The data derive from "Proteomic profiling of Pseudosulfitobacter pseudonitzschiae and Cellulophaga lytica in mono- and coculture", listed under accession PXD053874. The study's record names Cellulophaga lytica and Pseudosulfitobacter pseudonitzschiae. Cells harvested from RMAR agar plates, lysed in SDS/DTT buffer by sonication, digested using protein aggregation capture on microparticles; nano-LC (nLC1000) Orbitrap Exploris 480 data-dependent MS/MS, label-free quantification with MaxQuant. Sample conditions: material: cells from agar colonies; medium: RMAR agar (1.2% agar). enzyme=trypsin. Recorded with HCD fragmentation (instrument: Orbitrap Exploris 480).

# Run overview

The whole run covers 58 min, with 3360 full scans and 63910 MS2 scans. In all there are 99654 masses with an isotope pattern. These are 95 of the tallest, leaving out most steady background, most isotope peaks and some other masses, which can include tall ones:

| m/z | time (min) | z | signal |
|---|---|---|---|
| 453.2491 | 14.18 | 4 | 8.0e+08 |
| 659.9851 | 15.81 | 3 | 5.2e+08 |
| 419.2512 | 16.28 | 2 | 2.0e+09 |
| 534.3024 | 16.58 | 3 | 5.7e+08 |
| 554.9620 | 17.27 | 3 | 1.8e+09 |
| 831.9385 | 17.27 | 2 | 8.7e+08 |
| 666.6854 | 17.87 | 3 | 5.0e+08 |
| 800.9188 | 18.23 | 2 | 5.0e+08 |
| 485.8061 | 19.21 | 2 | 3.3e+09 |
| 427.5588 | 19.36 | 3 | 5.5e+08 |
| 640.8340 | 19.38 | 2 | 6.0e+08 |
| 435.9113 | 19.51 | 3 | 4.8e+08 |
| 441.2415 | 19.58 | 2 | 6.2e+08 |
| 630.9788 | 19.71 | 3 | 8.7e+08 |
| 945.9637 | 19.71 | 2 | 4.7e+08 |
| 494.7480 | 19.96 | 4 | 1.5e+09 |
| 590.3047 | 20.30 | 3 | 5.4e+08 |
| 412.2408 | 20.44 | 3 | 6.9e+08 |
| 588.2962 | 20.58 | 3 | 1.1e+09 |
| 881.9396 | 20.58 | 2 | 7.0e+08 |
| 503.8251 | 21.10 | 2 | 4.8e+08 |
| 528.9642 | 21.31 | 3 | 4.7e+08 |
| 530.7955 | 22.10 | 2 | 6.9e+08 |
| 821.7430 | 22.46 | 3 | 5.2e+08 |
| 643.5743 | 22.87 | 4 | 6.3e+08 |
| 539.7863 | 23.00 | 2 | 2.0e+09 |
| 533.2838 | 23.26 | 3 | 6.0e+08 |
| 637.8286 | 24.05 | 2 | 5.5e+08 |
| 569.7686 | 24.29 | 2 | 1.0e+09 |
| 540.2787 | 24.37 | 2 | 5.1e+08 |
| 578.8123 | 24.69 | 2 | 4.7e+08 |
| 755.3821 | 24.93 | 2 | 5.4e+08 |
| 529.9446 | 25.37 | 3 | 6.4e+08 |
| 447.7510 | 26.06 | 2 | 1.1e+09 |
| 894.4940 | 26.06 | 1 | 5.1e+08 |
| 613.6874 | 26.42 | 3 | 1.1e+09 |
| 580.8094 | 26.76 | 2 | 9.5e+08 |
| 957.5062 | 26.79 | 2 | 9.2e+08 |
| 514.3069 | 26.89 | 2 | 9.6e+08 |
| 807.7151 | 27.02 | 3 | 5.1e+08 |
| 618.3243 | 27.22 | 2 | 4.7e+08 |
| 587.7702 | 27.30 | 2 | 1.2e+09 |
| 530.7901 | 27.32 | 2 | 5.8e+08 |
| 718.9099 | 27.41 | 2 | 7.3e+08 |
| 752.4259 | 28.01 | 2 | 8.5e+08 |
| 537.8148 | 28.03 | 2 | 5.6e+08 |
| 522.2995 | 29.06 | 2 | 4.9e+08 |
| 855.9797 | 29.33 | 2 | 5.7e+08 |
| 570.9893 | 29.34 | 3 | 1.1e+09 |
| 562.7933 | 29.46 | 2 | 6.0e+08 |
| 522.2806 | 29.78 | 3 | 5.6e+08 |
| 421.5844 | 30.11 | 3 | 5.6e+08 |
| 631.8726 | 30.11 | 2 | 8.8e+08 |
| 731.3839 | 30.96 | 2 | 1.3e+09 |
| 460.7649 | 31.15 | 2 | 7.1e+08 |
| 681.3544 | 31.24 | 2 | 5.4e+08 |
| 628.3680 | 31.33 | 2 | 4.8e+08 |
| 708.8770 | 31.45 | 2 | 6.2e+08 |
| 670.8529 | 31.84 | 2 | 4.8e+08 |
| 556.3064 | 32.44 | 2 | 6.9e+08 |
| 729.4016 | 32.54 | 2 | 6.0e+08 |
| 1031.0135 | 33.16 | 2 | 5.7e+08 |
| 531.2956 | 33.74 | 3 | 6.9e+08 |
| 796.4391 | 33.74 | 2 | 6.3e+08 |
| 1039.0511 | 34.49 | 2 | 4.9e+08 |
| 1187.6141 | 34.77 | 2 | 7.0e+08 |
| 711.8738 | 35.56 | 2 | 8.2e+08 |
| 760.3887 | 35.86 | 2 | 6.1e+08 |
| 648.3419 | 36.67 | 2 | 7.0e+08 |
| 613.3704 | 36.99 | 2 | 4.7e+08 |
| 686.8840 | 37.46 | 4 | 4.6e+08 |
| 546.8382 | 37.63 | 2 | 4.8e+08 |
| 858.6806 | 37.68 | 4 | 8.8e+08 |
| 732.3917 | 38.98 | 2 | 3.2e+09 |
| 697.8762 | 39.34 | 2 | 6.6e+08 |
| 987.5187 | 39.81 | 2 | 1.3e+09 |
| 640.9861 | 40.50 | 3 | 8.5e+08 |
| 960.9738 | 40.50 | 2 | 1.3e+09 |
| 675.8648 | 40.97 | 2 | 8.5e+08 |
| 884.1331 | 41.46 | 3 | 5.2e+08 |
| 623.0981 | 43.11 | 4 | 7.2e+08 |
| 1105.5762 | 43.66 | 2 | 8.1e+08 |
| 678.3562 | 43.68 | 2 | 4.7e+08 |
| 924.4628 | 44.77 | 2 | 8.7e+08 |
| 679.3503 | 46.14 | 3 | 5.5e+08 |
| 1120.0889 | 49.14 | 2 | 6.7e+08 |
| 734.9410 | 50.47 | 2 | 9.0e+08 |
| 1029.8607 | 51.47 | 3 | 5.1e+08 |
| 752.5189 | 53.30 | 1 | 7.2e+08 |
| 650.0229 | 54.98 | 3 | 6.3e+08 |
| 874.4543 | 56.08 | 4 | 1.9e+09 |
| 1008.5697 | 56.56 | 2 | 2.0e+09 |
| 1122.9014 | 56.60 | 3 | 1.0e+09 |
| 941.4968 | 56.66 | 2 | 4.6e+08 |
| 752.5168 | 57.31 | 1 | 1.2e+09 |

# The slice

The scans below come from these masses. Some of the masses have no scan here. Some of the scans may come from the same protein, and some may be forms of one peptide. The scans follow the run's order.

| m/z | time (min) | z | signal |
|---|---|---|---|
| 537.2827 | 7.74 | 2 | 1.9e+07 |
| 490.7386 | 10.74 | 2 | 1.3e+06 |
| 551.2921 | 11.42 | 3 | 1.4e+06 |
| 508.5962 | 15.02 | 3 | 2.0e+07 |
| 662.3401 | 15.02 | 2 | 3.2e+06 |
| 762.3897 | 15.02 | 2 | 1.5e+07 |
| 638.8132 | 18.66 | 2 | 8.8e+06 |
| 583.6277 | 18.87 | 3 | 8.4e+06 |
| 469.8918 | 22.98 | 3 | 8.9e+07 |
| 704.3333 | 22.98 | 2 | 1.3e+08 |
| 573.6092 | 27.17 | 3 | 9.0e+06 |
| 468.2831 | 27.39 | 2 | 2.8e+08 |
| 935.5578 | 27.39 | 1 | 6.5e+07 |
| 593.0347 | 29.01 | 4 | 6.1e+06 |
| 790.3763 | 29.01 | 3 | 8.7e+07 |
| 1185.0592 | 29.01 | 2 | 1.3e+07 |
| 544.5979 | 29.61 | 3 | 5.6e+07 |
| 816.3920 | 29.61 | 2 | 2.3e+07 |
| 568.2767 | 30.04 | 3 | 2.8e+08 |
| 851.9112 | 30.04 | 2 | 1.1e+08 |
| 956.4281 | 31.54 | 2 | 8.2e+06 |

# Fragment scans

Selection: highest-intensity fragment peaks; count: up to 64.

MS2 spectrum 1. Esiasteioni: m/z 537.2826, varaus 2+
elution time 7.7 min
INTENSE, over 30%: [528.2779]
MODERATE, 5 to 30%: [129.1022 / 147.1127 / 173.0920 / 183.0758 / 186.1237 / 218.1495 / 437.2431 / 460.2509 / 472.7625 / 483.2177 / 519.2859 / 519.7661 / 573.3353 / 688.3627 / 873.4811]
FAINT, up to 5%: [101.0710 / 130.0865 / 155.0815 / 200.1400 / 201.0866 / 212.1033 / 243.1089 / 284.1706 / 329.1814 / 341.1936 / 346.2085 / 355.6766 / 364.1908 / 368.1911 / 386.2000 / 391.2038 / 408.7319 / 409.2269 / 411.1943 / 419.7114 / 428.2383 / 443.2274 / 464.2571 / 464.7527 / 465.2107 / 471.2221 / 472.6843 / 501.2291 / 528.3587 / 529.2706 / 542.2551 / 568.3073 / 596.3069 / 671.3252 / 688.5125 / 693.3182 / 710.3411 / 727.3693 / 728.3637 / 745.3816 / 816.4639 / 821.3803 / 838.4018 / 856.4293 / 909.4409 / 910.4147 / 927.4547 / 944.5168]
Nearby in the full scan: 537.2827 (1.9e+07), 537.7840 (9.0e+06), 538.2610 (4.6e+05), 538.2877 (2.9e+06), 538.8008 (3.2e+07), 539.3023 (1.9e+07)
Identified fragments: 147.1127 [y(1)], 218.1495 [y(2)], 346.2085 [y(3)], 460.2509 [y(4)], 573.3353 [y(5)], 688.3627 [y(6)], 816.4639 [y(7)], 408.7319 [y(7)++], 873.4811 [y(8)], 437.2431 [y(8)++], 944.5168 [y(9)], 472.7625 [y(9)++], 201.0866 [b(2)], 386.2000 [b(4)], 501.2291 [b(5)], 728.3637 [b(7)], 927.4547 [b(9)], 129.1022 [y(1)-H2O], 130.0865 [y(1)-NH3], 200.1400 [y(2)-H2O], 329.1814 [y(3)-NH3], 443.2274 [y(4)-NH3], 428.2383 [y(8)-H2O++], 183.0758 [b(2)-H2O], 368.1911 [b(4)-H2O], 483.2177 [b(5)-H2O], 596.3069 [b(6)-H2O], 710.3411 [b(7)-H2O], 355.6766 [b(7)-H2O++], 838.4018 [b(8)-H2O], 419.7114 [b(8)-H2O++], 909.4409 [b(9)-H2O], 173.0920 [a(2)], 528.2779 [parent-H2O++], 186.1237 [internal GK], 243.1089 [internal NQ], 471.2221 [internal DINQ], 101.0710 [imm Q]
ID: EAGKDINQAK (confident)
Protein: Uncharacterized protein (Celly_3159, F0RE21)

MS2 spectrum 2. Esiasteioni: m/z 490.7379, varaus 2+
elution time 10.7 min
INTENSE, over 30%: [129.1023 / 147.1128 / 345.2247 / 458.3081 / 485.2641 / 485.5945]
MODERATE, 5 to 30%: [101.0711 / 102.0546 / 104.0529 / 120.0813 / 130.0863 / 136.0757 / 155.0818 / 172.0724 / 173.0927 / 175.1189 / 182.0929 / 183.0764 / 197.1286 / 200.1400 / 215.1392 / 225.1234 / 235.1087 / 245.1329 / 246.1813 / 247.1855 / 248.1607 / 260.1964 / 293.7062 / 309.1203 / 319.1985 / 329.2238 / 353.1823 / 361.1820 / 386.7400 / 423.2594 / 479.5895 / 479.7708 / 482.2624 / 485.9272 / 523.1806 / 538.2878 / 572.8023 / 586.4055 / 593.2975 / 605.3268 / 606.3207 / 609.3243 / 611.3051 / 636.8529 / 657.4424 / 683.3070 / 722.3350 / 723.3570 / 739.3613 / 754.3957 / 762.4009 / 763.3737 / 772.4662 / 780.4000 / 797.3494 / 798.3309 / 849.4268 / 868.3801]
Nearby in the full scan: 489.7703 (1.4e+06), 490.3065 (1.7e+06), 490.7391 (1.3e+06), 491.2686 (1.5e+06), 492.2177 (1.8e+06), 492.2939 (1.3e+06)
Identified fragments: 147.1128 [y(1)], 260.1964 [y(2)], 423.2594 [y(3)], 538.2878 [y(4)], 609.3243 [y(5)], 129.1023 [y(1)-H2O], 130.0863 [y(1)-NH3], 353.1823 [y(6)-H2O++], 183.0764 [b(2)-H2O], 102.0546 [a(1)], 173.0927 [a(2)], 136.0757 [imm Y]
ID: EAGNADYIK (confident)
Protein: Uncharacterized protein (Celly_3159, F0RE21)
Probably co-isolated: QAKGEADDAKIGIR/3 at m/z 491.27, with 175.1189 [y(1)], 345.2247 [y(3)], 458.3081 [y(4)], 586.4055 [y(5)], 657.4424 [y(6)], 772.4662 [y(7)]

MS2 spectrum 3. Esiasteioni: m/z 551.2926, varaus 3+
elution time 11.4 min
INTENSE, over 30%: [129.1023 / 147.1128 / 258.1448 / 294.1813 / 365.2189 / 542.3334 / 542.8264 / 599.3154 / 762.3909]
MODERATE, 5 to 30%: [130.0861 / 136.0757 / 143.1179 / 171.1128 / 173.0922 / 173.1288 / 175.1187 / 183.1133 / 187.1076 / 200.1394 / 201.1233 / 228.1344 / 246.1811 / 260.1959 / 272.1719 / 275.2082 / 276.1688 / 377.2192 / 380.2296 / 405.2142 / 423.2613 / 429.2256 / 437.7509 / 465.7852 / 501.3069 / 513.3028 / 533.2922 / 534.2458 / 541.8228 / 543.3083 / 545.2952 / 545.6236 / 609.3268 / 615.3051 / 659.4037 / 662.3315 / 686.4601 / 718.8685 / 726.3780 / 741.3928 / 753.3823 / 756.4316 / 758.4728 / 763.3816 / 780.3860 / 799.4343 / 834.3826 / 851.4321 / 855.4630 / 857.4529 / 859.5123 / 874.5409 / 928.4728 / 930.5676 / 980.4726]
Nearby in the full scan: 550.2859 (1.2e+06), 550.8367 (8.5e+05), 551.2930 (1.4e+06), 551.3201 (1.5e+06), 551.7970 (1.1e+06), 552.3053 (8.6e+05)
Relative to scan 2, this peptide measures about 671.39 Da heavier. The peaks in common include that scan's y(1), y(2), y(3) and y(5).
Identified fragments: 147.1128 [y(1)], 260.1959 [y(2)], 423.2613 [y(3)], 609.3268 [y(5)], 780.3860 [y(7)], 851.4321 [y(8)], 980.4726 [y(9)], 662.3315 [y(13)++], 718.8685 [y(14)++], 762.3909 [y(15)++], 615.3051 [b(13)++], 753.3823 [b(15)++], 129.1023 [y(1)-H2O], 130.0861 [y(1)-NH3], 834.3826 [y(8)-NH3], 855.4630 [b(9)-NH3], 545.2952 [parent-H2O+++], 545.6236 [parent-NH3+++], 136.0757 [imm Y]
ID: KSLAGSKEAGNADYIK (confident)
Protein: Uncharacterized protein (Celly_3159, F0RE21)

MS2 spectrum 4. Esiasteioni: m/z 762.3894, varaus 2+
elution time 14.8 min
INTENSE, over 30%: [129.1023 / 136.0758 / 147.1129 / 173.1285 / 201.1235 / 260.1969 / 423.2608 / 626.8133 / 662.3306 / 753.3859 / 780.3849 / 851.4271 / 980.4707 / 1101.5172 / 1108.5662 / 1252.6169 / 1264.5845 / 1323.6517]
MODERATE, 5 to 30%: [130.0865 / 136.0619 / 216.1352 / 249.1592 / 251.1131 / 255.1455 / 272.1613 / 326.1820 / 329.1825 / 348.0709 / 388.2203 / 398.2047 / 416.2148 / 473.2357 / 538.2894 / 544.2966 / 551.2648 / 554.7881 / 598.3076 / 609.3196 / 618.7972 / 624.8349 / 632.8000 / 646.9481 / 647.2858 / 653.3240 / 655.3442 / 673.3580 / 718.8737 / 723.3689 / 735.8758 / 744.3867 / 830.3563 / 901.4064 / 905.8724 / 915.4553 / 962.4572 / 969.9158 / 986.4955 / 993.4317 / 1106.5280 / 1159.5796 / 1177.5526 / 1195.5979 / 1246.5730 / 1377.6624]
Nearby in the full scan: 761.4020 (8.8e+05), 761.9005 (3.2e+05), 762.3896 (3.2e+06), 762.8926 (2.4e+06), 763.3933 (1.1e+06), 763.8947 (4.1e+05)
Compared with scan 3, this peptide measures about 128.09 Da lighter. The peaks in common include scan 3's y(2), y(3), y(5), y(7), y(8), y(9), y(13)++ and y(14)++. Shifted by that mass, divided by the ion's charge: scan 3's b(13)++ to 551.2648 (b(12)++ here).
Identified fragments: 147.1129 [y(1)], 260.1969 [y(2)], 423.2608 [y(3)], 538.2894 [y(4)], 609.3196 [y(5)], 723.3689 [y(6)], 780.3849 [y(7)], 851.4271 [y(8)], 980.4707 [y(9)], 1108.5662 [y(10)], 554.7881 [y(10)++], 1195.5979 [y(11)], 598.3076 [y(11)++], 1252.6169 [y(12)], 626.8133 [y(12)++], 1323.6517 [y(13)], 662.3306 [y(13)++], 718.8737 [y(14)++], 201.1235 [b(2)], 272.1613 [b(3)], 329.1825 [b(4)], 416.2148 [b(5)], 673.3580 [b(7)], 744.3867 [b(8)], 915.4553 [b(10)], 986.4955 [b(11)], 1101.5172 [b(12)], 551.2648 [b(12)++], 1264.5845 [b(13)], 632.8000 [b(13)++], 1377.6624 [b(14)], 129.1023 [y(1)-H2O], 130.0865 [y(1)-NH3], 962.4572 [y(9)-H2O], 653.3240 [y(13)-H2O++], 398.2047 [b(5)-H2O], 655.3442 [b(7)-H2O], 1246.5730 [b(13)-H2O], 173.1285 [a(2)], 388.2203 [a(5)], 753.3859 [parent-H2O++], 216.1352 [internal SK], 136.0758 [imm Y]
ID: SLAGSKEAGNADYIK (confident)
Protein: Uncharacterized protein (Celly_3159, F0RE21)

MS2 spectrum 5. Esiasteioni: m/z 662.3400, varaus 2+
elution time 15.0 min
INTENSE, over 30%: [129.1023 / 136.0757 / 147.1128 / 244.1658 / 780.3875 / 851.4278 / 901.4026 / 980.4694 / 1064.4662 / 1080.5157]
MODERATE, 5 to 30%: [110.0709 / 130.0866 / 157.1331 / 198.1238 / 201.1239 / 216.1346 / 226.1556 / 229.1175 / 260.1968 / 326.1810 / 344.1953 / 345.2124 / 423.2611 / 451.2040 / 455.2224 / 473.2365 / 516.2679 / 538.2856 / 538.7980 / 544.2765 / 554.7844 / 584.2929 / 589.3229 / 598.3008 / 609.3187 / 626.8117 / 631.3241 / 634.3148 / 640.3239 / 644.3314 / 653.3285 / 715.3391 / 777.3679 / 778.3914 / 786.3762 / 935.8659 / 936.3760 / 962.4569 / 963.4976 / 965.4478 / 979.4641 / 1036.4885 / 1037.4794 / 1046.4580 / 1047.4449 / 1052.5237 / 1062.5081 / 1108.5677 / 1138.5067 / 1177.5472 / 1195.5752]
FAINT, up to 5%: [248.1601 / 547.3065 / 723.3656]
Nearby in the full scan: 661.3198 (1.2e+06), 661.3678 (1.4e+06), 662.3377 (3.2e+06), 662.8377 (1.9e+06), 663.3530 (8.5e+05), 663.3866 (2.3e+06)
Against scan 4, the neutral mass is about 200.10 Da lighter. The two peak together, so the shorter may have broken off the longer in the ion source. Recurring here: that scan's y(6), y(7), y(8), y(9), y(10), y(10)++, y(11)++ and y(12)++. Shifted by that mass, divided by the ion's charge: scan 4's b(8) to 544.2765 (b(6) here), b(12) to 901.4026 (b(10) here), b(12)++ to 451.2040 (b(10)++ here), b(13) to 1064.4662 (b(11) here), b(14) to 1177.5472 (b(12) here).
Identified fragments: 147.1128 [y(1)], 260.1968 [y(2)], 423.2611 [y(3)], 538.2856 [y(4)], 609.3187 [y(5)], 723.3656 [y(6)], 780.3875 [y(7)], 851.4278 [y(8)], 980.4694 [y(9)], 1108.5677 [y(10)], 554.7844 [y(10)++], 598.3008 [y(11)++], 626.8117 [y(12)++], 344.1953 [b(4)], 473.2365 [b(5)], 544.2765 [b(6)], 715.3391 [b(8)], 786.3762 [b(9)], 901.4026 [b(10)], 451.2040 [b(10)++], 1064.4662 [b(11)], 1177.5472 [b(12)], 129.1023 [y(1)-H2O], 130.0866 [y(1)-NH3], 962.4569 [y(9)-H2O], 326.1810 [b(4)-H2O], 455.2224 [b(5)-H2O], 1046.4580 [b(11)-H2O], 1047.4449 [b(11)-NH3], 653.3285 [parent-H2O++], 198.1238 [internal SK-H2O], 216.1346 [internal SK], 136.0757 [imm Y]
ID: AGSKEAGNADYIK (probable)
Protein: Uncharacterized protein (Celly_3159, F0RE21)

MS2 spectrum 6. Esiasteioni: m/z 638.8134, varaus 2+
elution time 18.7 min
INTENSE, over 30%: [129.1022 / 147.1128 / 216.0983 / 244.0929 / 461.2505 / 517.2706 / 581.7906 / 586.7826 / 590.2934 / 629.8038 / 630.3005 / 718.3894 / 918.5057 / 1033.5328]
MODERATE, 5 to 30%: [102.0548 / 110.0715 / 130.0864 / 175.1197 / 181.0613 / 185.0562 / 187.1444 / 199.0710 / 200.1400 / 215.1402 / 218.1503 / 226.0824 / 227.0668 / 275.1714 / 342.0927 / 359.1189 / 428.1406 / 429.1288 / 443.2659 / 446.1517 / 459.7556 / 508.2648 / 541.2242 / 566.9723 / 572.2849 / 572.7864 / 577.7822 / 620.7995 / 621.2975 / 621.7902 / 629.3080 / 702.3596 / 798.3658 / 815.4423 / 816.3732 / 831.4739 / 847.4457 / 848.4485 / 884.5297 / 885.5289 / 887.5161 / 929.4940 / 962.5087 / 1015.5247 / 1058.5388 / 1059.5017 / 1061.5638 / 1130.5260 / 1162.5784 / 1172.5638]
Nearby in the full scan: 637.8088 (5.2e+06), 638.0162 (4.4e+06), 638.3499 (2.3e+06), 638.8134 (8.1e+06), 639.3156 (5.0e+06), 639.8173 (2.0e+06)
Identified fragments: 147.1128 [y(1)], 218.1503 [y(2)], 275.1714 [y(3)], 461.2505 [y(4)], 590.2934 [y(5)], 718.3894 [y(6)], 831.4739 [y(7)], 918.5057 [y(8)], 459.7556 [y(8)++], 1033.5328 [y(9)], 517.2706 [y(9)++], 1162.5784 [y(10)], 581.7906 [y(10)++], 244.0929 [b(2)], 359.1189 [b(3)], 446.1517 [b(4)], 816.3732 [b(7)], 129.1022 [y(1)-H2O], 130.0864 [y(1)-NH3], 200.1400 [y(2)-H2O], 572.2849 [y(5)-H2O], 1015.5247 [y(9)-H2O], 508.2648 [y(9)-H2O++], 572.7864 [y(10)-H2O++], 226.0824 [b(2)-H2O], 227.0668 [b(2)-NH3], 342.0927 [b(3)-NH3], 428.1406 [b(4)-H2O], 429.1288 [b(4)-NH3], 541.2242 [b(5)-H2O], 798.3658 [b(7)-H2O], 216.0983 [a(2)], 629.8038 [parent-H2O++], 630.3005 [parent-NH3++], 102.0548 [imm E]
ID: NEDSLKEWGAK (confident)
Protein: Uncharacterized protein (Celly_3159, F0RE21)

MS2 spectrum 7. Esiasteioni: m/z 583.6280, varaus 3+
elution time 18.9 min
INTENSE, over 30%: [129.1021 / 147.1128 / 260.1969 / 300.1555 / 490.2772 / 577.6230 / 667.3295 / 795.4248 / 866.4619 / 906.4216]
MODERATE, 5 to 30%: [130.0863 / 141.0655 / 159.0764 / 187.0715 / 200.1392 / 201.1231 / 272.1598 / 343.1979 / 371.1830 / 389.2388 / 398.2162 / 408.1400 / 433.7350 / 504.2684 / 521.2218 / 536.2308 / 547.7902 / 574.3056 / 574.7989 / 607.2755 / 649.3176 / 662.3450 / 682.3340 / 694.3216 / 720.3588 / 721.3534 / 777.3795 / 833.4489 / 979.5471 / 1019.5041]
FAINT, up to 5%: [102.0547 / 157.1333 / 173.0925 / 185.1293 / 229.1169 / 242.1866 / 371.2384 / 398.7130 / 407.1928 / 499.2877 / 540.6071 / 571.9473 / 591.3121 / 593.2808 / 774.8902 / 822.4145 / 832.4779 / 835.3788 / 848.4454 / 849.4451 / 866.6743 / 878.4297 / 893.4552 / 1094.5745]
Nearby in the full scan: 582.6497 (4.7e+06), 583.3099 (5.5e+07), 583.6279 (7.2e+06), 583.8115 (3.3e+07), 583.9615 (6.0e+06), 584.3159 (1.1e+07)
Compared with scan 1, this peptide measures about 675.31 Da heavier. Shared peaks include that scan's y(1). Shifted by that mass, divided by the ion's charge: scan 1's y(2) to 893.4552 (y(7) here), y(8)++ to 774.8902 (y(13)++ here).
Identified fragments: 147.1128 [y(1)], 407.1928 [y(3)], 593.2808 [y(4)], 694.3216 [y(5)], 822.4145 [y(6)], 893.4552 [y(7)], 682.3340 [y(11)++], 774.8902 [y(13)++], 540.6071 [y(14)+++], 129.1021 [y(1)-H2O], 130.0863 [y(1)-NH3], 102.0547 [a(1)], 173.0925 [a(2)], 577.6230 [parent-H2O+++]
ID: EAGKDINQAKTWMEK (probable)
Protein: Uncharacterized protein (Celly_3159, F0RE21)
Probably co-isolated: ADIAKYDELK/2 at m/z 583.31, with 187.0715 [b(2)], 260.1969 [y(2)], 300.1555 [b(3)], 389.2388 [y(3)], 499.2877 [b(5)], 504.2684 [y(4)], 662.3450 [b(6)], 667.3295 [y(5)], 777.3795 [b(7)], 795.4248 [y(6)], 866.4619 [y(7)], 906.4216 [b(8)], 979.5471 [y(8)], 1019.5041 [b(9)], 1094.5745 [y(9)]

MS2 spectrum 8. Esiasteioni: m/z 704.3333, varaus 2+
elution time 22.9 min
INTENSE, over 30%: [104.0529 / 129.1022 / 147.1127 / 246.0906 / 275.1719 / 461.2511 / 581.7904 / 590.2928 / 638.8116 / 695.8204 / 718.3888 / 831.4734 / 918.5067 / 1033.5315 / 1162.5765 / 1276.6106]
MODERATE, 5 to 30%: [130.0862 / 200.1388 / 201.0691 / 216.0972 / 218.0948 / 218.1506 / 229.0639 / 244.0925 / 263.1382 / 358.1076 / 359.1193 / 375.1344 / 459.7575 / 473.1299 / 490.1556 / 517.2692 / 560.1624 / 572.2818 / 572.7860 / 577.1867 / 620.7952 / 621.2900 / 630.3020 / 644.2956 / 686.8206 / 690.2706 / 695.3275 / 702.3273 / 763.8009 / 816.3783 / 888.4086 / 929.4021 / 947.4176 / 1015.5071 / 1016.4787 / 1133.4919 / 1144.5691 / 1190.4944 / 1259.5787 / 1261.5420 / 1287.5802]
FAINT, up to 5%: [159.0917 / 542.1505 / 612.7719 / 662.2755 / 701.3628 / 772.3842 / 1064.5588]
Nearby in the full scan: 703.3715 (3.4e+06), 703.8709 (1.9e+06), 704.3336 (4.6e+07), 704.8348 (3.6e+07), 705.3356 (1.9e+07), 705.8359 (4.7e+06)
Compared with scan 6, this peptide measures about 131.04 Da heavier. Recurring here: scan 6's y(6), y(7), y(8), y(8)++, y(9), y(9)++, y(10) and y(10)++. Moved by the same mass: scan 6's b(2) to 375.1344 (b(3) here), b(3) to 490.1556 (b(4) here), b(4) to 577.1867 (b(5) here), b(7) to 947.4176 (b(8) here).
Identified fragments: 147.1127 [y(1)], 218.1506 [y(2)], 275.1719 [y(3)], 461.2511 [y(4)], 590.2928 [y(5)], 718.3888 [y(6)], 831.4734 [y(7)], 918.5067 [y(8)], 459.7575 [y(8)++], 1033.5315 [y(9)], 517.2692 [y(9)++], 1162.5765 [y(10)], 581.7904 [y(10)++], 1276.6106 [y(11)], 638.8116 [y(11)++], 246.0906 [b(2)], 375.1344 [b(3)], 490.1556 [b(4)], 577.1867 [b(5)], 690.2706 [b(6)], 947.4176 [b(8)], 1133.4919 [b(9)], 1261.5420 [b(11)], 129.1022 [y(1)-H2O], 130.0862 [y(1)-NH3], 200.1388 [y(2)-H2O], 572.2818 [y(5)-H2O], 701.3628 [y(6)-NH3], 1015.5071 [y(9)-H2O], 1144.5691 [y(10)-H2O], 572.7860 [y(10)-H2O++], 1259.5787 [y(11)-NH3], 630.3020 [y(11)-NH3++], 229.0639 [b(2)-NH3], 358.1076 [b(3)-NH3], 473.1299 [b(4)-NH3], 560.1624 [b(5)-NH3], 929.4021 [b(8)-H2O], 218.0948 [a(2)], 695.3275 [parent-H2O++], 695.8204 [parent-NH3++], 216.0972 [internal NE-CO], 244.0925 [internal NE], 359.1193 [internal NED], 104.0529 [imm M], 159.0917 [imm W]
ID: MNEDSLKEWGAK (confident)
Protein: Uncharacterized protein (Celly_3159, F0RE21)

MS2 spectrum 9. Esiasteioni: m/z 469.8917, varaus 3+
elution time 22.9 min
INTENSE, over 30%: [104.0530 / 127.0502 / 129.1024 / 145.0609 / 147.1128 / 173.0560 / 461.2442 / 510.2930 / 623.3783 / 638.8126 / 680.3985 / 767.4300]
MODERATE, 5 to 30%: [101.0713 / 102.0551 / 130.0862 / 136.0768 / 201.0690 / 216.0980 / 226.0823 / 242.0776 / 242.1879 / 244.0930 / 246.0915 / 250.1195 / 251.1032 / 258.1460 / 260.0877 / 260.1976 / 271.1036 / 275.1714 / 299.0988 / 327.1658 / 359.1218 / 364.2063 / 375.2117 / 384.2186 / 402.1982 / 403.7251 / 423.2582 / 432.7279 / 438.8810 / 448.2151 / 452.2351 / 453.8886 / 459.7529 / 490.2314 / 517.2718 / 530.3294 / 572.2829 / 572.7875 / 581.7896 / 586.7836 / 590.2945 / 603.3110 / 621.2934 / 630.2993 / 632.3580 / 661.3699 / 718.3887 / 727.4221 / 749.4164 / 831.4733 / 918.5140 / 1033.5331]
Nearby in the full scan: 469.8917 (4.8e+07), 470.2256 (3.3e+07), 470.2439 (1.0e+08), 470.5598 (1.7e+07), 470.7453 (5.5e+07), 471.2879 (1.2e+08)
The same neutral mass as scan 8, at another charge and at about the same time. Recurring here: that scan's y(5), y(6), y(7), y(8)++, y(9), y(9)++, y(10)++ and y(11)++.
Identified fragments: 147.1128 [y(1)], 275.1714 [y(3)], 590.2945 [y(5)], 718.3887 [y(6)], 831.4733 [y(7)], 459.7529 [y(8)++], 1033.5331 [y(9)], 517.2718 [y(9)++], 581.7896 [y(10)++], 638.8126 [y(11)++], 246.0915 [b(2)], 129.1024 [y(1)-H2O], 130.0862 [y(1)-NH3], 258.1460 [y(3)-NH3], 572.2829 [y(5)-H2O], 572.7875 [y(10)-H2O++], 630.2993 [y(11)-NH3++], 359.1218 [internal NED], 102.0551 [imm E], 104.0530 [imm M]
ID: MNEDSLKEWGAK (confident)
Protein: Uncharacterized protein (Celly_3159, F0RE21)

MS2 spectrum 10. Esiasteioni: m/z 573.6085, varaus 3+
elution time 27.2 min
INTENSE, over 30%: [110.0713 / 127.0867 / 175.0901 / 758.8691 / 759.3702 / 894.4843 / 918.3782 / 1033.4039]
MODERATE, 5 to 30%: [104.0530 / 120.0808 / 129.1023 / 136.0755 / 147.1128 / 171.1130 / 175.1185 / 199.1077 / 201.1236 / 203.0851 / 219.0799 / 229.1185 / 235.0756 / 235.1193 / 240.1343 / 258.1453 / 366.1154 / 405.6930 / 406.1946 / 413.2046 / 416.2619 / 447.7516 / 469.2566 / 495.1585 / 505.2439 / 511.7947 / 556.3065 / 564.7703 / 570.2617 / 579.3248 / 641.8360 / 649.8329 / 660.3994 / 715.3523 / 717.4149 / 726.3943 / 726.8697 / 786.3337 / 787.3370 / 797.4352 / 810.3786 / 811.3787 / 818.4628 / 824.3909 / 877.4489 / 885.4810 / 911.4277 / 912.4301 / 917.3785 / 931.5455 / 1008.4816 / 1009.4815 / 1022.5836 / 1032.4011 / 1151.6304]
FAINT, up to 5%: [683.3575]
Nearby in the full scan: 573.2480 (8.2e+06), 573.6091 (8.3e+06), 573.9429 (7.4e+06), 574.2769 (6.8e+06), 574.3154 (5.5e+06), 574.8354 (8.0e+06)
Identified fragments: 175.1185 [y(1)], 416.2619 [y(3)], 579.3248 [y(4)], 726.3943 [y(5)], 797.4352 [y(6)], 894.4843 [y(7)], 447.7516 [y(7)++], 1022.5836 [y(8)], 511.7947 [y(8)++], 1151.6304 [y(9)], 641.8360 [y(10)++], 715.3523 [y(11)++], 758.8691 [y(12)++], 824.3909 [y(13)++], 203.0851 [b(2)], 877.4489 [y(7)-NH3], 683.3575 [y(11)-CH4SO++], 726.8697 [y(12)-CH4SO++], 175.0901 [a(2)], 366.1154 [internal MSM[Oxidation]], 495.1585 [internal SM[Oxidation]ME], 104.0530 [imm M], 120.0808 [imm F], 136.0755 [imm Y], 759.3702 [y(12)++ M+1]
ID: AMSM[Oxidation]MEKPAFYQLR (possible); or AMSMM[Oxidation]EKPAFYQLR (possible)
Positional isomers that this scan does not fully resolve.
Protein: Uncharacterized protein (Celly_3159, F0RE21)
Probably co-isolated: HPTPEDFFR/2 at m/z 573.28, with 235.1193 [b(2)], 469.2566 [y(3)], 810.3786 [y(6)], 911.4277 [y(7)], 1008.4816 [y(8)]

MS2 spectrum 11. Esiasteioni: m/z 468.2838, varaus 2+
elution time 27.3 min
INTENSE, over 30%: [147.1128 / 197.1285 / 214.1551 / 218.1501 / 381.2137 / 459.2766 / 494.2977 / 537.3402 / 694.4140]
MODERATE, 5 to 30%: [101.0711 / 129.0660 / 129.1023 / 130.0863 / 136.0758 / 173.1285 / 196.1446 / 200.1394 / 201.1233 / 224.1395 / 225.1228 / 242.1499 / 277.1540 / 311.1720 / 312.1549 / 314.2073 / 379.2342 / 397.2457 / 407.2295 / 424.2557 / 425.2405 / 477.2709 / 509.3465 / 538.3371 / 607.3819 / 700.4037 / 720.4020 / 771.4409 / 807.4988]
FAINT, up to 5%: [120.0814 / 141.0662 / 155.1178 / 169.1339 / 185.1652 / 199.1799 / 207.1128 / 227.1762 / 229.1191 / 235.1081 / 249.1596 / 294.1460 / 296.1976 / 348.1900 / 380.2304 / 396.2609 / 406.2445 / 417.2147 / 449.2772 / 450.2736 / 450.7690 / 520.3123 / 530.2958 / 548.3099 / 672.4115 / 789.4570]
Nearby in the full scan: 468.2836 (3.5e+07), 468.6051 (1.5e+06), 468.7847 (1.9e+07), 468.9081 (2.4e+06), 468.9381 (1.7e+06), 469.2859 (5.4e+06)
Identified fragments: 147.1128 [y(1)], 218.1501 [y(2)], 381.2137 [y(3)], 494.2977 [y(4)], 607.3819 [y(5)], 694.4140 [y(6)], 807.4988 [y(7)], 242.1499 [b(2)], 789.4570 [b(7)], 129.1023 [y(1)-H2O], 130.0863 [y(1)-NH3], 200.1394 [y(2)-H2O], 201.1233 [y(2)-NH3], 477.2709 [y(4)-NH3], 224.1395 [b(2)-H2O], 225.1228 [b(2)-NH3], 311.1720 [b(3)-H2O], 312.1549 [b(3)-NH3], 424.2557 [b(4)-H2O], 425.2405 [b(4)-NH3], 537.3402 [b(5)-H2O], 700.4037 [b(6)-H2O], 771.4409 [b(7)-H2O], 101.0711 [a(1)], 214.1551 [a(2)], 459.2766 [parent-H2O++], 199.1799 [internal LI-CO], 207.1128 [internal YA-CO], 227.1762 [internal LI], 235.1081 [internal YA], 249.1596 [internal IY-CO], 277.1540 [internal IY], 296.1976 [internal LSL-H2O], 314.2073 [internal LSL], 348.1900 [internal IYA], 136.0758 [imm Y]
ID: QLSLIYAK (confident)
Protein: Uncharacterized protein (Celly_3159, F0RE21)

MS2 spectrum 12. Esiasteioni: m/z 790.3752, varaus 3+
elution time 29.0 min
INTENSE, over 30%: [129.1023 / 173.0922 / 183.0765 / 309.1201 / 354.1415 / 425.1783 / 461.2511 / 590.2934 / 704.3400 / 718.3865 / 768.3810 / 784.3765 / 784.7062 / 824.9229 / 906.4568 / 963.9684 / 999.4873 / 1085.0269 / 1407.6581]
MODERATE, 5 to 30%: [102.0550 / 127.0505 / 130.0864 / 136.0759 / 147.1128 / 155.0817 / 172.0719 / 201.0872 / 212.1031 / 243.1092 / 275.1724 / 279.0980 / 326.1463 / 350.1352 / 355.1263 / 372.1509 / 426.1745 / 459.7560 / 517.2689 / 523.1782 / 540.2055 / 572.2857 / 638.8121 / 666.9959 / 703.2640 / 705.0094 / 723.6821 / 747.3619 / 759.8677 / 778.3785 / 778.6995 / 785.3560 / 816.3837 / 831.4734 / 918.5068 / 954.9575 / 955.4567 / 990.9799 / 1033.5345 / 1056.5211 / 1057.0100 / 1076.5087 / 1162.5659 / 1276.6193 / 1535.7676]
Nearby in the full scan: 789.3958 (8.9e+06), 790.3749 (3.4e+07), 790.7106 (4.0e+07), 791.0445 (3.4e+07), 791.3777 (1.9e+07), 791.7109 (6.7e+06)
Against scan 9, the neutral mass is about 961.45 Da heavier. Recurring here: scan 9's y(3), y(5), y(6), y(7), y(8)++, y(9), y(9)++ and y(11)++.
Identified fragments: 147.1128 [y(1)], 275.1724 [y(3)], 461.2511 [y(4)], 590.2934 [y(5)], 718.3865 [y(6)], 831.4734 [y(7)], 918.5068 [y(8)], 459.7560 [y(8)++], 1033.5345 [y(9)], 517.2689 [y(9)++], 1162.5659 [y(10)], 1276.6193 [y(11)], 638.8121 [y(11)++], 1407.6581 [y(12)], 704.3400 [y(12)++], 1535.7676 [y(13)], 768.3810 [y(13)++], 824.9229 [y(14)++], 906.4568 [y(15)++], 963.9684 [y(16)++], 999.4873 [y(17)++], 1085.0269 [y(19)++], 723.6821 [y(19)+++], 747.3619 [y(20)+++], 201.0872 [b(2)], 372.1509 [b(4)], 129.1023 [y(1)-H2O], 130.0864 [y(1)-NH3], 572.2857 [y(5)-H2O], 759.8677 [y(13)-NH3++], 954.9575 [y(16)-H2O++], 955.4567 [y(16)-NH3++], 990.9799 [y(17)-NH3++], 1076.5087 [y(19)-NH3++], 183.0765 [b(2)-H2O], 354.1415 [b(4)-H2O], 355.1263 [b(4)-NH3], 425.1783 [b(5)-H2O], 540.2055 [b(6)-H2O], 703.2640 [b(7)-H2O], 102.0550 [a(1)], 173.0922 [a(2)], 784.3765 [parent-H2O+++], 784.7062 [parent-NH3+++], 172.0719 [internal GN], 243.1092 [internal AGN], 279.0980 [internal DY], 350.1352 [internal ADY], 136.0759 [imm Y]
ID: EAGNADYIKMNEDSLKEWGAK (confident)
Protein: Uncharacterized protein (Celly_3159, F0RE21)

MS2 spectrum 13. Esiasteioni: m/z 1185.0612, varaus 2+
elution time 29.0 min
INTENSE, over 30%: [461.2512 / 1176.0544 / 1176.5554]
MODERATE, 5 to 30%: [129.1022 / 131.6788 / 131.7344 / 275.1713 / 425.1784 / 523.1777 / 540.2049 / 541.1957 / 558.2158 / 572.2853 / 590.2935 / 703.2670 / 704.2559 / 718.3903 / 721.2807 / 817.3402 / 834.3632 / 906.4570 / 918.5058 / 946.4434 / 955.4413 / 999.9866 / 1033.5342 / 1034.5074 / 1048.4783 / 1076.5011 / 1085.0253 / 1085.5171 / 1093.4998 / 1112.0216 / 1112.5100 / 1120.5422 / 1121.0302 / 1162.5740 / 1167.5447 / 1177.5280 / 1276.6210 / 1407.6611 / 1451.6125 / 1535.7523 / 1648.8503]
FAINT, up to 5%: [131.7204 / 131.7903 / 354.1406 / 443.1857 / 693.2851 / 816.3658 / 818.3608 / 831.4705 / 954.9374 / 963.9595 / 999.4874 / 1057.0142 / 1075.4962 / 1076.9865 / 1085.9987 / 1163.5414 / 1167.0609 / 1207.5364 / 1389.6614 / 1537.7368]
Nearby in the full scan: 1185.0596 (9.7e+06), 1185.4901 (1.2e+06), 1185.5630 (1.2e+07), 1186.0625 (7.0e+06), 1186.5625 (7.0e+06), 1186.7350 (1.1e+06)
The same neutral mass as scan 12, at another charge and at about the same time. Recurring here: that scan's y(10), y(11), y(12), y(13), y(15)++, y(16)++, y(17)++ and y(19)++.
Identified fragments: 275.1713 [y(3)], 461.2512 [y(4)], 590.2935 [y(5)], 718.3903 [y(6)], 831.4705 [y(7)], 918.5058 [y(8)], 1033.5342 [y(9)], 1162.5740 [y(10)], 1276.6210 [y(11)], 1407.6611 [y(12)], 1535.7523 [y(13)], 1648.8503 [y(14)], 906.4570 [y(15)++], 963.9595 [y(16)++], 999.4874 [y(17)++], 1085.0253 [y(19)++], 1120.5422 [y(20)++], 443.1857 [b(5)], 558.2158 [b(6)], 721.2807 [b(7)], 834.3632 [b(8)], 1093.4998 [b(10)], 1207.5364 [b(11)], 1451.6125 [b(13)], 954.9374 [b(17)++], 129.1022 [y(1)-H2O], 572.2853 [y(5)-H2O], 1389.6614 [y(12)-H2O], 354.1406 [b(4)-H2O], 425.1784 [b(5)-H2O], 540.2049 [b(6)-H2O], 541.1957 [b(6)-NH3], 703.2670 [b(7)-H2O], 704.2559 [b(7)-NH3], 817.3402 [b(8)-NH3], 1075.4962 [b(10)-H2O], 693.2851 [a(7)], 1176.0544 [parent-H2O++], 1176.5554 [parent-NH3++], 955.4413 [b(17)++ M+1], 999.9866 [y(17)++ M+1], 1076.5011 [b(10)-H2O M+1]
ID: EAGNADYIKMNEDSLKEWGAK (confident)
Protein: Uncharacterized protein (Celly_3159, F0RE21)

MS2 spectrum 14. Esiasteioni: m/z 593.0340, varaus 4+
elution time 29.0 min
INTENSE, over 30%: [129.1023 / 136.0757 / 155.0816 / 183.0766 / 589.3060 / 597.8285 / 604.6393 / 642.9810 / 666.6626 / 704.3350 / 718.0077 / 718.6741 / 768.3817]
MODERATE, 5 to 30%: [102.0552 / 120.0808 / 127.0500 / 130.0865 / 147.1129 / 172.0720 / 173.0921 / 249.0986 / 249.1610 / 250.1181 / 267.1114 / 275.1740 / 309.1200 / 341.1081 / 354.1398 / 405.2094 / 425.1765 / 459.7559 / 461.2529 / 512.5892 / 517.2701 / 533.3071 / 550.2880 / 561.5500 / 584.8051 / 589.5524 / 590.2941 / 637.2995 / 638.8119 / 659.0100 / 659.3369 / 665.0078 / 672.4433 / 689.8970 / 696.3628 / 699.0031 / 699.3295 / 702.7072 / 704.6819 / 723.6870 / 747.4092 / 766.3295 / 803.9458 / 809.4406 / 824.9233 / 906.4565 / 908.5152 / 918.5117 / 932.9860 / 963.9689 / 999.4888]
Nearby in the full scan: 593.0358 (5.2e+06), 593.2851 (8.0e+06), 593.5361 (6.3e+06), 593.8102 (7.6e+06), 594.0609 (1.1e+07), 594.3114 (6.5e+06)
The same neutral mass as scan 13, at another charge and at about the same time. Recurring here: scan 13's y(3), y(4), y(5), y(8), y(15)++, y(16)++ and y(17)++.
Identified fragments: 147.1129 [y(1)], 275.1740 [y(3)], 461.2529 [y(4)], 590.2941 [y(5)], 918.5117 [y(8)], 459.7559 [y(8)++], 517.2701 [y(9)++], 638.8119 [y(11)++], 704.3350 [y(12)++], 768.3817 [y(13)++], 512.5892 [y(13)+++], 824.9233 [y(14)++], 550.2880 [y(14)+++], 906.4565 [y(15)++], 604.6393 [y(15)+++], 963.9689 [y(16)++], 642.9810 [y(16)+++], 999.4888 [y(17)++], 666.6626 [y(17)+++], 704.6819 [y(18)+++], 723.6870 [y(19)+++], 129.1023 [y(1)-H2O], 130.0865 [y(1)-NH3], 183.0766 [b(2)-H2O], 354.1398 [b(4)-H2O], 425.1765 [b(5)-H2O], 102.0552 [a(1)], 173.0921 [a(2)], 172.0720 [internal GN], 136.0757 [imm Y]
ID: EAGNADYIKMNEDSLKEWGAK (confident)
Protein: Uncharacterized protein (Celly_3159, F0RE21)

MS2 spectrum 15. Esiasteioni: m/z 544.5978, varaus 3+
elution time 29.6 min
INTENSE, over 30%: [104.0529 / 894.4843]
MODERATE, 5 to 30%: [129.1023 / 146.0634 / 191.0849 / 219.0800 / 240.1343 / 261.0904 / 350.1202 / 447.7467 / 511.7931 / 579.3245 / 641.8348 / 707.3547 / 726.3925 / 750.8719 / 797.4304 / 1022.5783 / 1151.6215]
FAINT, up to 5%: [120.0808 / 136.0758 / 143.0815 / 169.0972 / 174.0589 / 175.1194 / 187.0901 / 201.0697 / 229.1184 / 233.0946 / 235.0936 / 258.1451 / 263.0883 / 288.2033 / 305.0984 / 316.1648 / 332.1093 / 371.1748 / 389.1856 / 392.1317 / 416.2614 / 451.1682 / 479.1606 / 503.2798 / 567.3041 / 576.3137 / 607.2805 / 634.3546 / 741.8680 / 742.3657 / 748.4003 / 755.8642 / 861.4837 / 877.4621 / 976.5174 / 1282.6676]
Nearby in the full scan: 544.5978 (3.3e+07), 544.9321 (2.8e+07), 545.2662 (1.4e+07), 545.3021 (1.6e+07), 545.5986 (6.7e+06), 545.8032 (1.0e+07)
Identified fragments: 175.1194 [y(1)], 288.2033 [y(2)], 416.2614 [y(3)], 579.3245 [y(4)], 726.3925 [y(5)], 797.4304 [y(6)], 894.4843 [y(7)], 447.7467 [y(7)++], 1022.5783 [y(8)], 511.7931 [y(8)++], 1151.6215 [y(9)], 576.3137 [y(9)++], 1282.6676 [y(10)], 641.8348 [y(10)++], 707.3547 [y(11)++], 750.8719 [y(12)++], 219.0800 [b(2)], 350.1202 [b(3)], 877.4621 [y(7)-NH3], 503.2798 [y(8)-NH3++], 567.3041 [y(9)-H2O++], 741.8680 [y(12)-H2O++], 201.0697 [b(2)-H2O], 332.1093 [b(3)-H2O], 191.0849 [a(2)], 169.0972 [internal PA], 233.0946 [internal ME-CO], 235.0936 [internal MM-CO], 240.1343 [internal EK-H2O], 258.1451 [internal EK], 261.0904 [internal ME], 263.0883 [internal MM], 316.1648 [internal PAF], 371.1748 [internal MEK-H2O], 389.1856 [internal MEK], 392.1317 [internal MME], 479.1606 [internal SMME], 104.0529 [imm M], 120.0808 [imm F], 136.0758 [imm Y], 742.3657 [y(12)-H2O++ M+1]
ID: MSMMEKPAFYQLR (confident)
Protein: Uncharacterized protein (Celly_3159, F0RE21)

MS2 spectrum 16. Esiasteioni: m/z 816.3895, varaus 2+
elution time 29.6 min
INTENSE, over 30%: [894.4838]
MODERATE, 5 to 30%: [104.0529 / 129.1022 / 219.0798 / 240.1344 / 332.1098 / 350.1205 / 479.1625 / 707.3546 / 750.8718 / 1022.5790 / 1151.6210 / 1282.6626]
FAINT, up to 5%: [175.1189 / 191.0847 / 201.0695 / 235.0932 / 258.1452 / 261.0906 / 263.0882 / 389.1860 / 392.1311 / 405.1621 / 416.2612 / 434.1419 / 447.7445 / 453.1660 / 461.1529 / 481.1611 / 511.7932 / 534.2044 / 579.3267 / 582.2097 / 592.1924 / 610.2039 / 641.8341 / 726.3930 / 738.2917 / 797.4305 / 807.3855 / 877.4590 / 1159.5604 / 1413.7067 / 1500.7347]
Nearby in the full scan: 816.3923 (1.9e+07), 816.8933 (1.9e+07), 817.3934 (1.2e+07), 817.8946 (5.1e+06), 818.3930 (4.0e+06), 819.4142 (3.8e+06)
The same neutral mass as scan 15, in a different charge state and at about the same time. Shared peaks include that scan's y(7)++, y(8), y(8)++, y(9), y(10), y(10)++, y(11)++ and y(12)++.
Identified fragments: 175.1189 [y(1)], 416.2612 [y(3)], 579.3267 [y(4)], 726.3930 [y(5)], 797.4305 [y(6)], 894.4838 [y(7)], 447.7445 [y(7)++], 1022.5790 [y(8)], 511.7932 [y(8)++], 1151.6210 [y(9)], 1282.6626 [y(10)], 641.8341 [y(10)++], 1413.7067 [y(11)], 707.3546 [y(11)++], 1500.7347 [y(12)], 750.8718 [y(12)++], 219.0798 [b(2)], 350.1205 [b(3)], 481.1611 [b(4)], 610.2039 [b(5)], 738.2917 [b(6)], 877.4590 [y(7)-NH3], 201.0695 [b(2)-H2O], 332.1098 [b(3)-H2O], 592.1924 [b(5)-H2O], 191.0847 [a(2)], 453.1660 [a(4)], 582.2097 [a(5)], 807.3855 [parent-H2O++], 235.0932 [internal MM-CO], 240.1344 [internal EK-H2O], 258.1452 [internal EK], 261.0906 [internal ME], 263.0882 [internal MM], 389.1860 [internal MEK], 392.1311 [internal MME], 479.1625 [internal SMME], 104.0529 [imm M]
ID: MSMMEKPAFYQLR (confident)
Protein: Uncharacterized protein (Celly_3159, F0RE21)

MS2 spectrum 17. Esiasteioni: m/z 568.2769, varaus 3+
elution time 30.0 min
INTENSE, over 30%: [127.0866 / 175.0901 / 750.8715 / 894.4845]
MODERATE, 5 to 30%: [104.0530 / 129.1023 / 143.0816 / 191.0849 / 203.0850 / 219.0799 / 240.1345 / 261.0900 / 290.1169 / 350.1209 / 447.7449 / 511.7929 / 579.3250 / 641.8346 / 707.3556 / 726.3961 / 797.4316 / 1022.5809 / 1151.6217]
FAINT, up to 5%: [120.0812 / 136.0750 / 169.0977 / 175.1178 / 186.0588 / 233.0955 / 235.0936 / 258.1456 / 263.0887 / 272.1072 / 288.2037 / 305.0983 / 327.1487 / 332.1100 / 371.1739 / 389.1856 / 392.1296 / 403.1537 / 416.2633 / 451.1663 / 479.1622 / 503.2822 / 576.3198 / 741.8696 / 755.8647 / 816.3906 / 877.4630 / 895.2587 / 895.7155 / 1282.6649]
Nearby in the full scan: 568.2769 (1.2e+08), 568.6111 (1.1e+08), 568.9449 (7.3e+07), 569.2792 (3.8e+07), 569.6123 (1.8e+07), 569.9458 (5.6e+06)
Relative to scan 15, this peptide measures about 71.04 Da heavier. Shared peaks include scan 15's y(8), y(8)++, y(9), y(9)++, y(10), y(10)++, y(11)++ and y(12)++. Moved by the same mass: that scan's b(2) to 290.1169 (b(3) here).
Identified fragments: 175.1178 [y(1)], 288.2037 [y(2)], 416.2633 [y(3)], 579.3250 [y(4)], 726.3961 [y(5)], 797.4316 [y(6)], 894.4845 [y(7)], 447.7449 [y(7)++], 1022.5809 [y(8)], 511.7929 [y(8)++], 1151.6217 [y(9)], 576.3198 [y(9)++], 1282.6649 [y(10)], 641.8346 [y(10)++], 707.3556 [y(11)++], 750.8715 [y(12)++], 816.3906 [y(13)++], 203.0850 [b(2)], 290.1169 [b(3)], 877.4630 [y(7)-NH3], 503.2822 [y(8)-NH3++], 741.8696 [y(12)-H2O++], 272.1072 [b(3)-H2O], 175.0901 [a(2)], 169.0977 [internal PA], 191.0849 [internal MS-CO], 219.0799 [internal MS], 233.0955 [internal ME-CO], 235.0936 [internal MM-CO], 240.1345 [internal EK-H2O], 258.1456 [internal EK], 261.0900 [internal ME], 263.0887 [internal MM], 332.1100 [internal MSM-H2O], 350.1209 [internal MSM], 371.1739 [internal MEK-H2O], 389.1856 [internal MEK], 392.1296 [internal MME], 479.1622 [internal SMME], 104.0530 [imm M], 120.0812 [imm F], 136.0750 [imm Y]
ID: AMSMMEKPAFYQLR (confident)
Protein: Uncharacterized protein (Celly_3159, F0RE21)

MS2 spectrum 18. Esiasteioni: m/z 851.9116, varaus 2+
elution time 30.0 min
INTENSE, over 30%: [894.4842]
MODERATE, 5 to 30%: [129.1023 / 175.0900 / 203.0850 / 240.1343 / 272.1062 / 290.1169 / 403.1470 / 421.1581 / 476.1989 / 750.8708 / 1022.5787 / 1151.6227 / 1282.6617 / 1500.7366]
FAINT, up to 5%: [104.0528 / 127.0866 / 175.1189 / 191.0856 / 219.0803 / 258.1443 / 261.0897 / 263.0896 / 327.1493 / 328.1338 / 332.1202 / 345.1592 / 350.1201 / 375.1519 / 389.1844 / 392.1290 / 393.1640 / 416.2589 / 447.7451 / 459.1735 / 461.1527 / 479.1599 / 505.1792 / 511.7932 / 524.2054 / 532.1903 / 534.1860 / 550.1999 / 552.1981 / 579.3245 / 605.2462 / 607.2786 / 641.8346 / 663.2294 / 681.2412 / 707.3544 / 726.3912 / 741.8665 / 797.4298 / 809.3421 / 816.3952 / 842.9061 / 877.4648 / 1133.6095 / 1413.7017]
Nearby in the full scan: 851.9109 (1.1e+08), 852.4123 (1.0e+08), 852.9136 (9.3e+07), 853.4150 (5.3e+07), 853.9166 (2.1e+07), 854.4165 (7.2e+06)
The same neutral mass as scan 17, at another charge and at about the same time. Recurring here: scan 17's y(8), y(8)++, y(9), y(10), y(10)++, y(11)++, y(12)++ and y(13)++.
Identified fragments: 175.1189 [y(1)], 416.2589 [y(3)], 579.3245 [y(4)], 726.3912 [y(5)], 797.4298 [y(6)], 894.4842 [y(7)], 447.7451 [y(7)++], 1022.5787 [y(8)], 511.7932 [y(8)++], 1151.6227 [y(9)], 1282.6617 [y(10)], 641.8346 [y(10)++], 1413.7017 [y(11)], 707.3544 [y(11)++], 1500.7366 [y(12)], 750.8708 [y(12)++], 816.3952 [y(13)++], 203.0850 [b(2)], 290.1169 [b(3)], 421.1581 [b(4)], 552.1981 [b(5)], 681.2412 [b(6)], 809.3421 [b(7)], 877.4648 [y(7)-NH3], 1133.6095 [y(9)-H2O], 741.8665 [y(12)-H2O++], 272.1062 [b(3)-H2O], 403.1470 [b(4)-H2O], 534.1860 [b(5)-H2O], 663.2294 [b(6)-H2O], 175.0900 [a(2)], 393.1640 [a(4)], 524.2054 [a(5)], 842.9061 [parent-H2O++], 191.0856 [internal MS-CO], 219.0803 [internal MS], 240.1343 [internal EK-H2O], 258.1443 [internal EK], 261.0897 [internal ME], 263.0896 [internal MM], 350.1201 [internal MSM], 389.1844 [internal MEK], 392.1290 [internal MME], 479.1599 [internal SMME], 104.0528 [imm M]
ID: AMSMMEKPAFYQLR (confident)
Protein: Uncharacterized protein (Celly_3159, F0RE21)

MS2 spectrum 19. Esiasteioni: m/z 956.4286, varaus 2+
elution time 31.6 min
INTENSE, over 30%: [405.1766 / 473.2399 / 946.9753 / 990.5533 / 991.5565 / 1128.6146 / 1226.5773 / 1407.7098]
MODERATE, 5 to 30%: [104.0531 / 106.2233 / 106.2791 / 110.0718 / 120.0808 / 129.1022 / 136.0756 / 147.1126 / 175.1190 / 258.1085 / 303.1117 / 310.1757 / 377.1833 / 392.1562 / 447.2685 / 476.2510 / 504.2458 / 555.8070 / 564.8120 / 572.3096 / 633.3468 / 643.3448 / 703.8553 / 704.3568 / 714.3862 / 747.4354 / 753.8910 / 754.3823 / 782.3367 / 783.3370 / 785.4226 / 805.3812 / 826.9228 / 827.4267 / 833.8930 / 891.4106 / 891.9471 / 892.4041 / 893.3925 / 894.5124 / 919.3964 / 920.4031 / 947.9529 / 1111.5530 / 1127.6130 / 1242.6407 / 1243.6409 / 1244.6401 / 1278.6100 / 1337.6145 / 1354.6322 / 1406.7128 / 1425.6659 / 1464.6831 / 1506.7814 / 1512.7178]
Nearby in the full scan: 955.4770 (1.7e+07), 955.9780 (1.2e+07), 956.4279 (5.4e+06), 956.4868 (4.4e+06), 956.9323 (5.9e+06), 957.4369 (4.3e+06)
Identified fragments: 147.1126 [y(1)], 310.1757 [y(2)], 473.2399 [y(3)], 572.3096 [y(4)], 643.3448 [y(5)], 714.3862 [y(6)], 785.4226 [y(7)], 1111.5530 [y(9)], 1226.5773 [y(10)], 1354.6322 [y(11)], 1425.6659 [y(12)], 1512.7178 [y(13)], 805.3812 [y(14)++], 833.8930 [y(15)++], 303.1117 [b(3)], 129.1022 [y(1)-H2O], 1337.6145 [y(11)-NH3], 377.1833 [internal YAAA], 104.0531 [imm M], 136.0756 [imm Y]
ID: MNGPSAQDYYAAAVYYK (probable)
Protein: Uncharacterized protein (Celly_3159, F0RE21)

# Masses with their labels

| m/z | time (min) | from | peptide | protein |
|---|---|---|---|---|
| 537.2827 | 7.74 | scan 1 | EAGKDINQAK | Uncharacterized protein (F0RE21) |
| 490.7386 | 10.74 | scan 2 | EAGNADYIK | Uncharacterized protein (F0RE21) |
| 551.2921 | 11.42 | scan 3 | KSLAGSKEAGNADYIK | Uncharacterized protein (F0RE21) |
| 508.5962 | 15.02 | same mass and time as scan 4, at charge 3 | SLAGSKEAGNADYIK | Uncharacterized protein (F0RE21) |
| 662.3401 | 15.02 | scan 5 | AGSKEAGNADYIK | Uncharacterized protein (F0RE21) |
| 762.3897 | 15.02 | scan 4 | SLAGSKEAGNADYIK | Uncharacterized protein (F0RE21) |
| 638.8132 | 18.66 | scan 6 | NEDSLKEWGAK | Uncharacterized protein (F0RE21) |
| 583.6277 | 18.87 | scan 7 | EAGKDINQAKTWMEK | Uncharacterized protein (F0RE21) |
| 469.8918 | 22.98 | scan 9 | MNEDSLKEWGAK | Uncharacterized protein (F0RE21) |
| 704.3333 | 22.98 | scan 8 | MNEDSLKEWGAK | Uncharacterized protein (F0RE21) |
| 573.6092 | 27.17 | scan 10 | AMSM[Oxidation]MEKPAFYQLR (site uncertain) | Uncharacterized protein (F0RE21) |
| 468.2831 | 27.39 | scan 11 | QLSLIYAK | Uncharacterized protein (F0RE21) |
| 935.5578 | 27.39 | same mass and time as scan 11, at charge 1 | QLSLIYAK | Uncharacterized protein (F0RE21) |
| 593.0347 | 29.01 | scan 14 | EAGNADYIKMNEDSLKEWGAK | Uncharacterized protein (F0RE21) |
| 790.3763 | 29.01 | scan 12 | EAGNADYIKMNEDSLKEWGAK | Uncharacterized protein (F0RE21) |
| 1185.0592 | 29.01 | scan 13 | EAGNADYIKMNEDSLKEWGAK | Uncharacterized protein (F0RE21) |
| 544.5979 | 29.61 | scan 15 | MSMMEKPAFYQLR | Uncharacterized protein (F0RE21) |
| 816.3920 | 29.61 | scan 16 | MSMMEKPAFYQLR | Uncharacterized protein (F0RE21) |
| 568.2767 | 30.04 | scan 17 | AMSMMEKPAFYQLR | Uncharacterized protein (F0RE21) |
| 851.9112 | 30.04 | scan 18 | AMSMMEKPAFYQLR | Uncharacterized protein (F0RE21) |
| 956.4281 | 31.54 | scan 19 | MNGPSAQDYYAAAVYYK | Uncharacterized protein (F0RE21) |

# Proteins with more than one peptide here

- Scans 1, 2, 3, 4, 5, 6, 7, 8, 9, 10, 11, 12, 13, 14, 15, 16, 17, 18 and 19: 13 peptides of Uncharacterized protein (Celly_3159, F0RE21). These scans cover residues 188-241 and 254-281 of its 281 residues.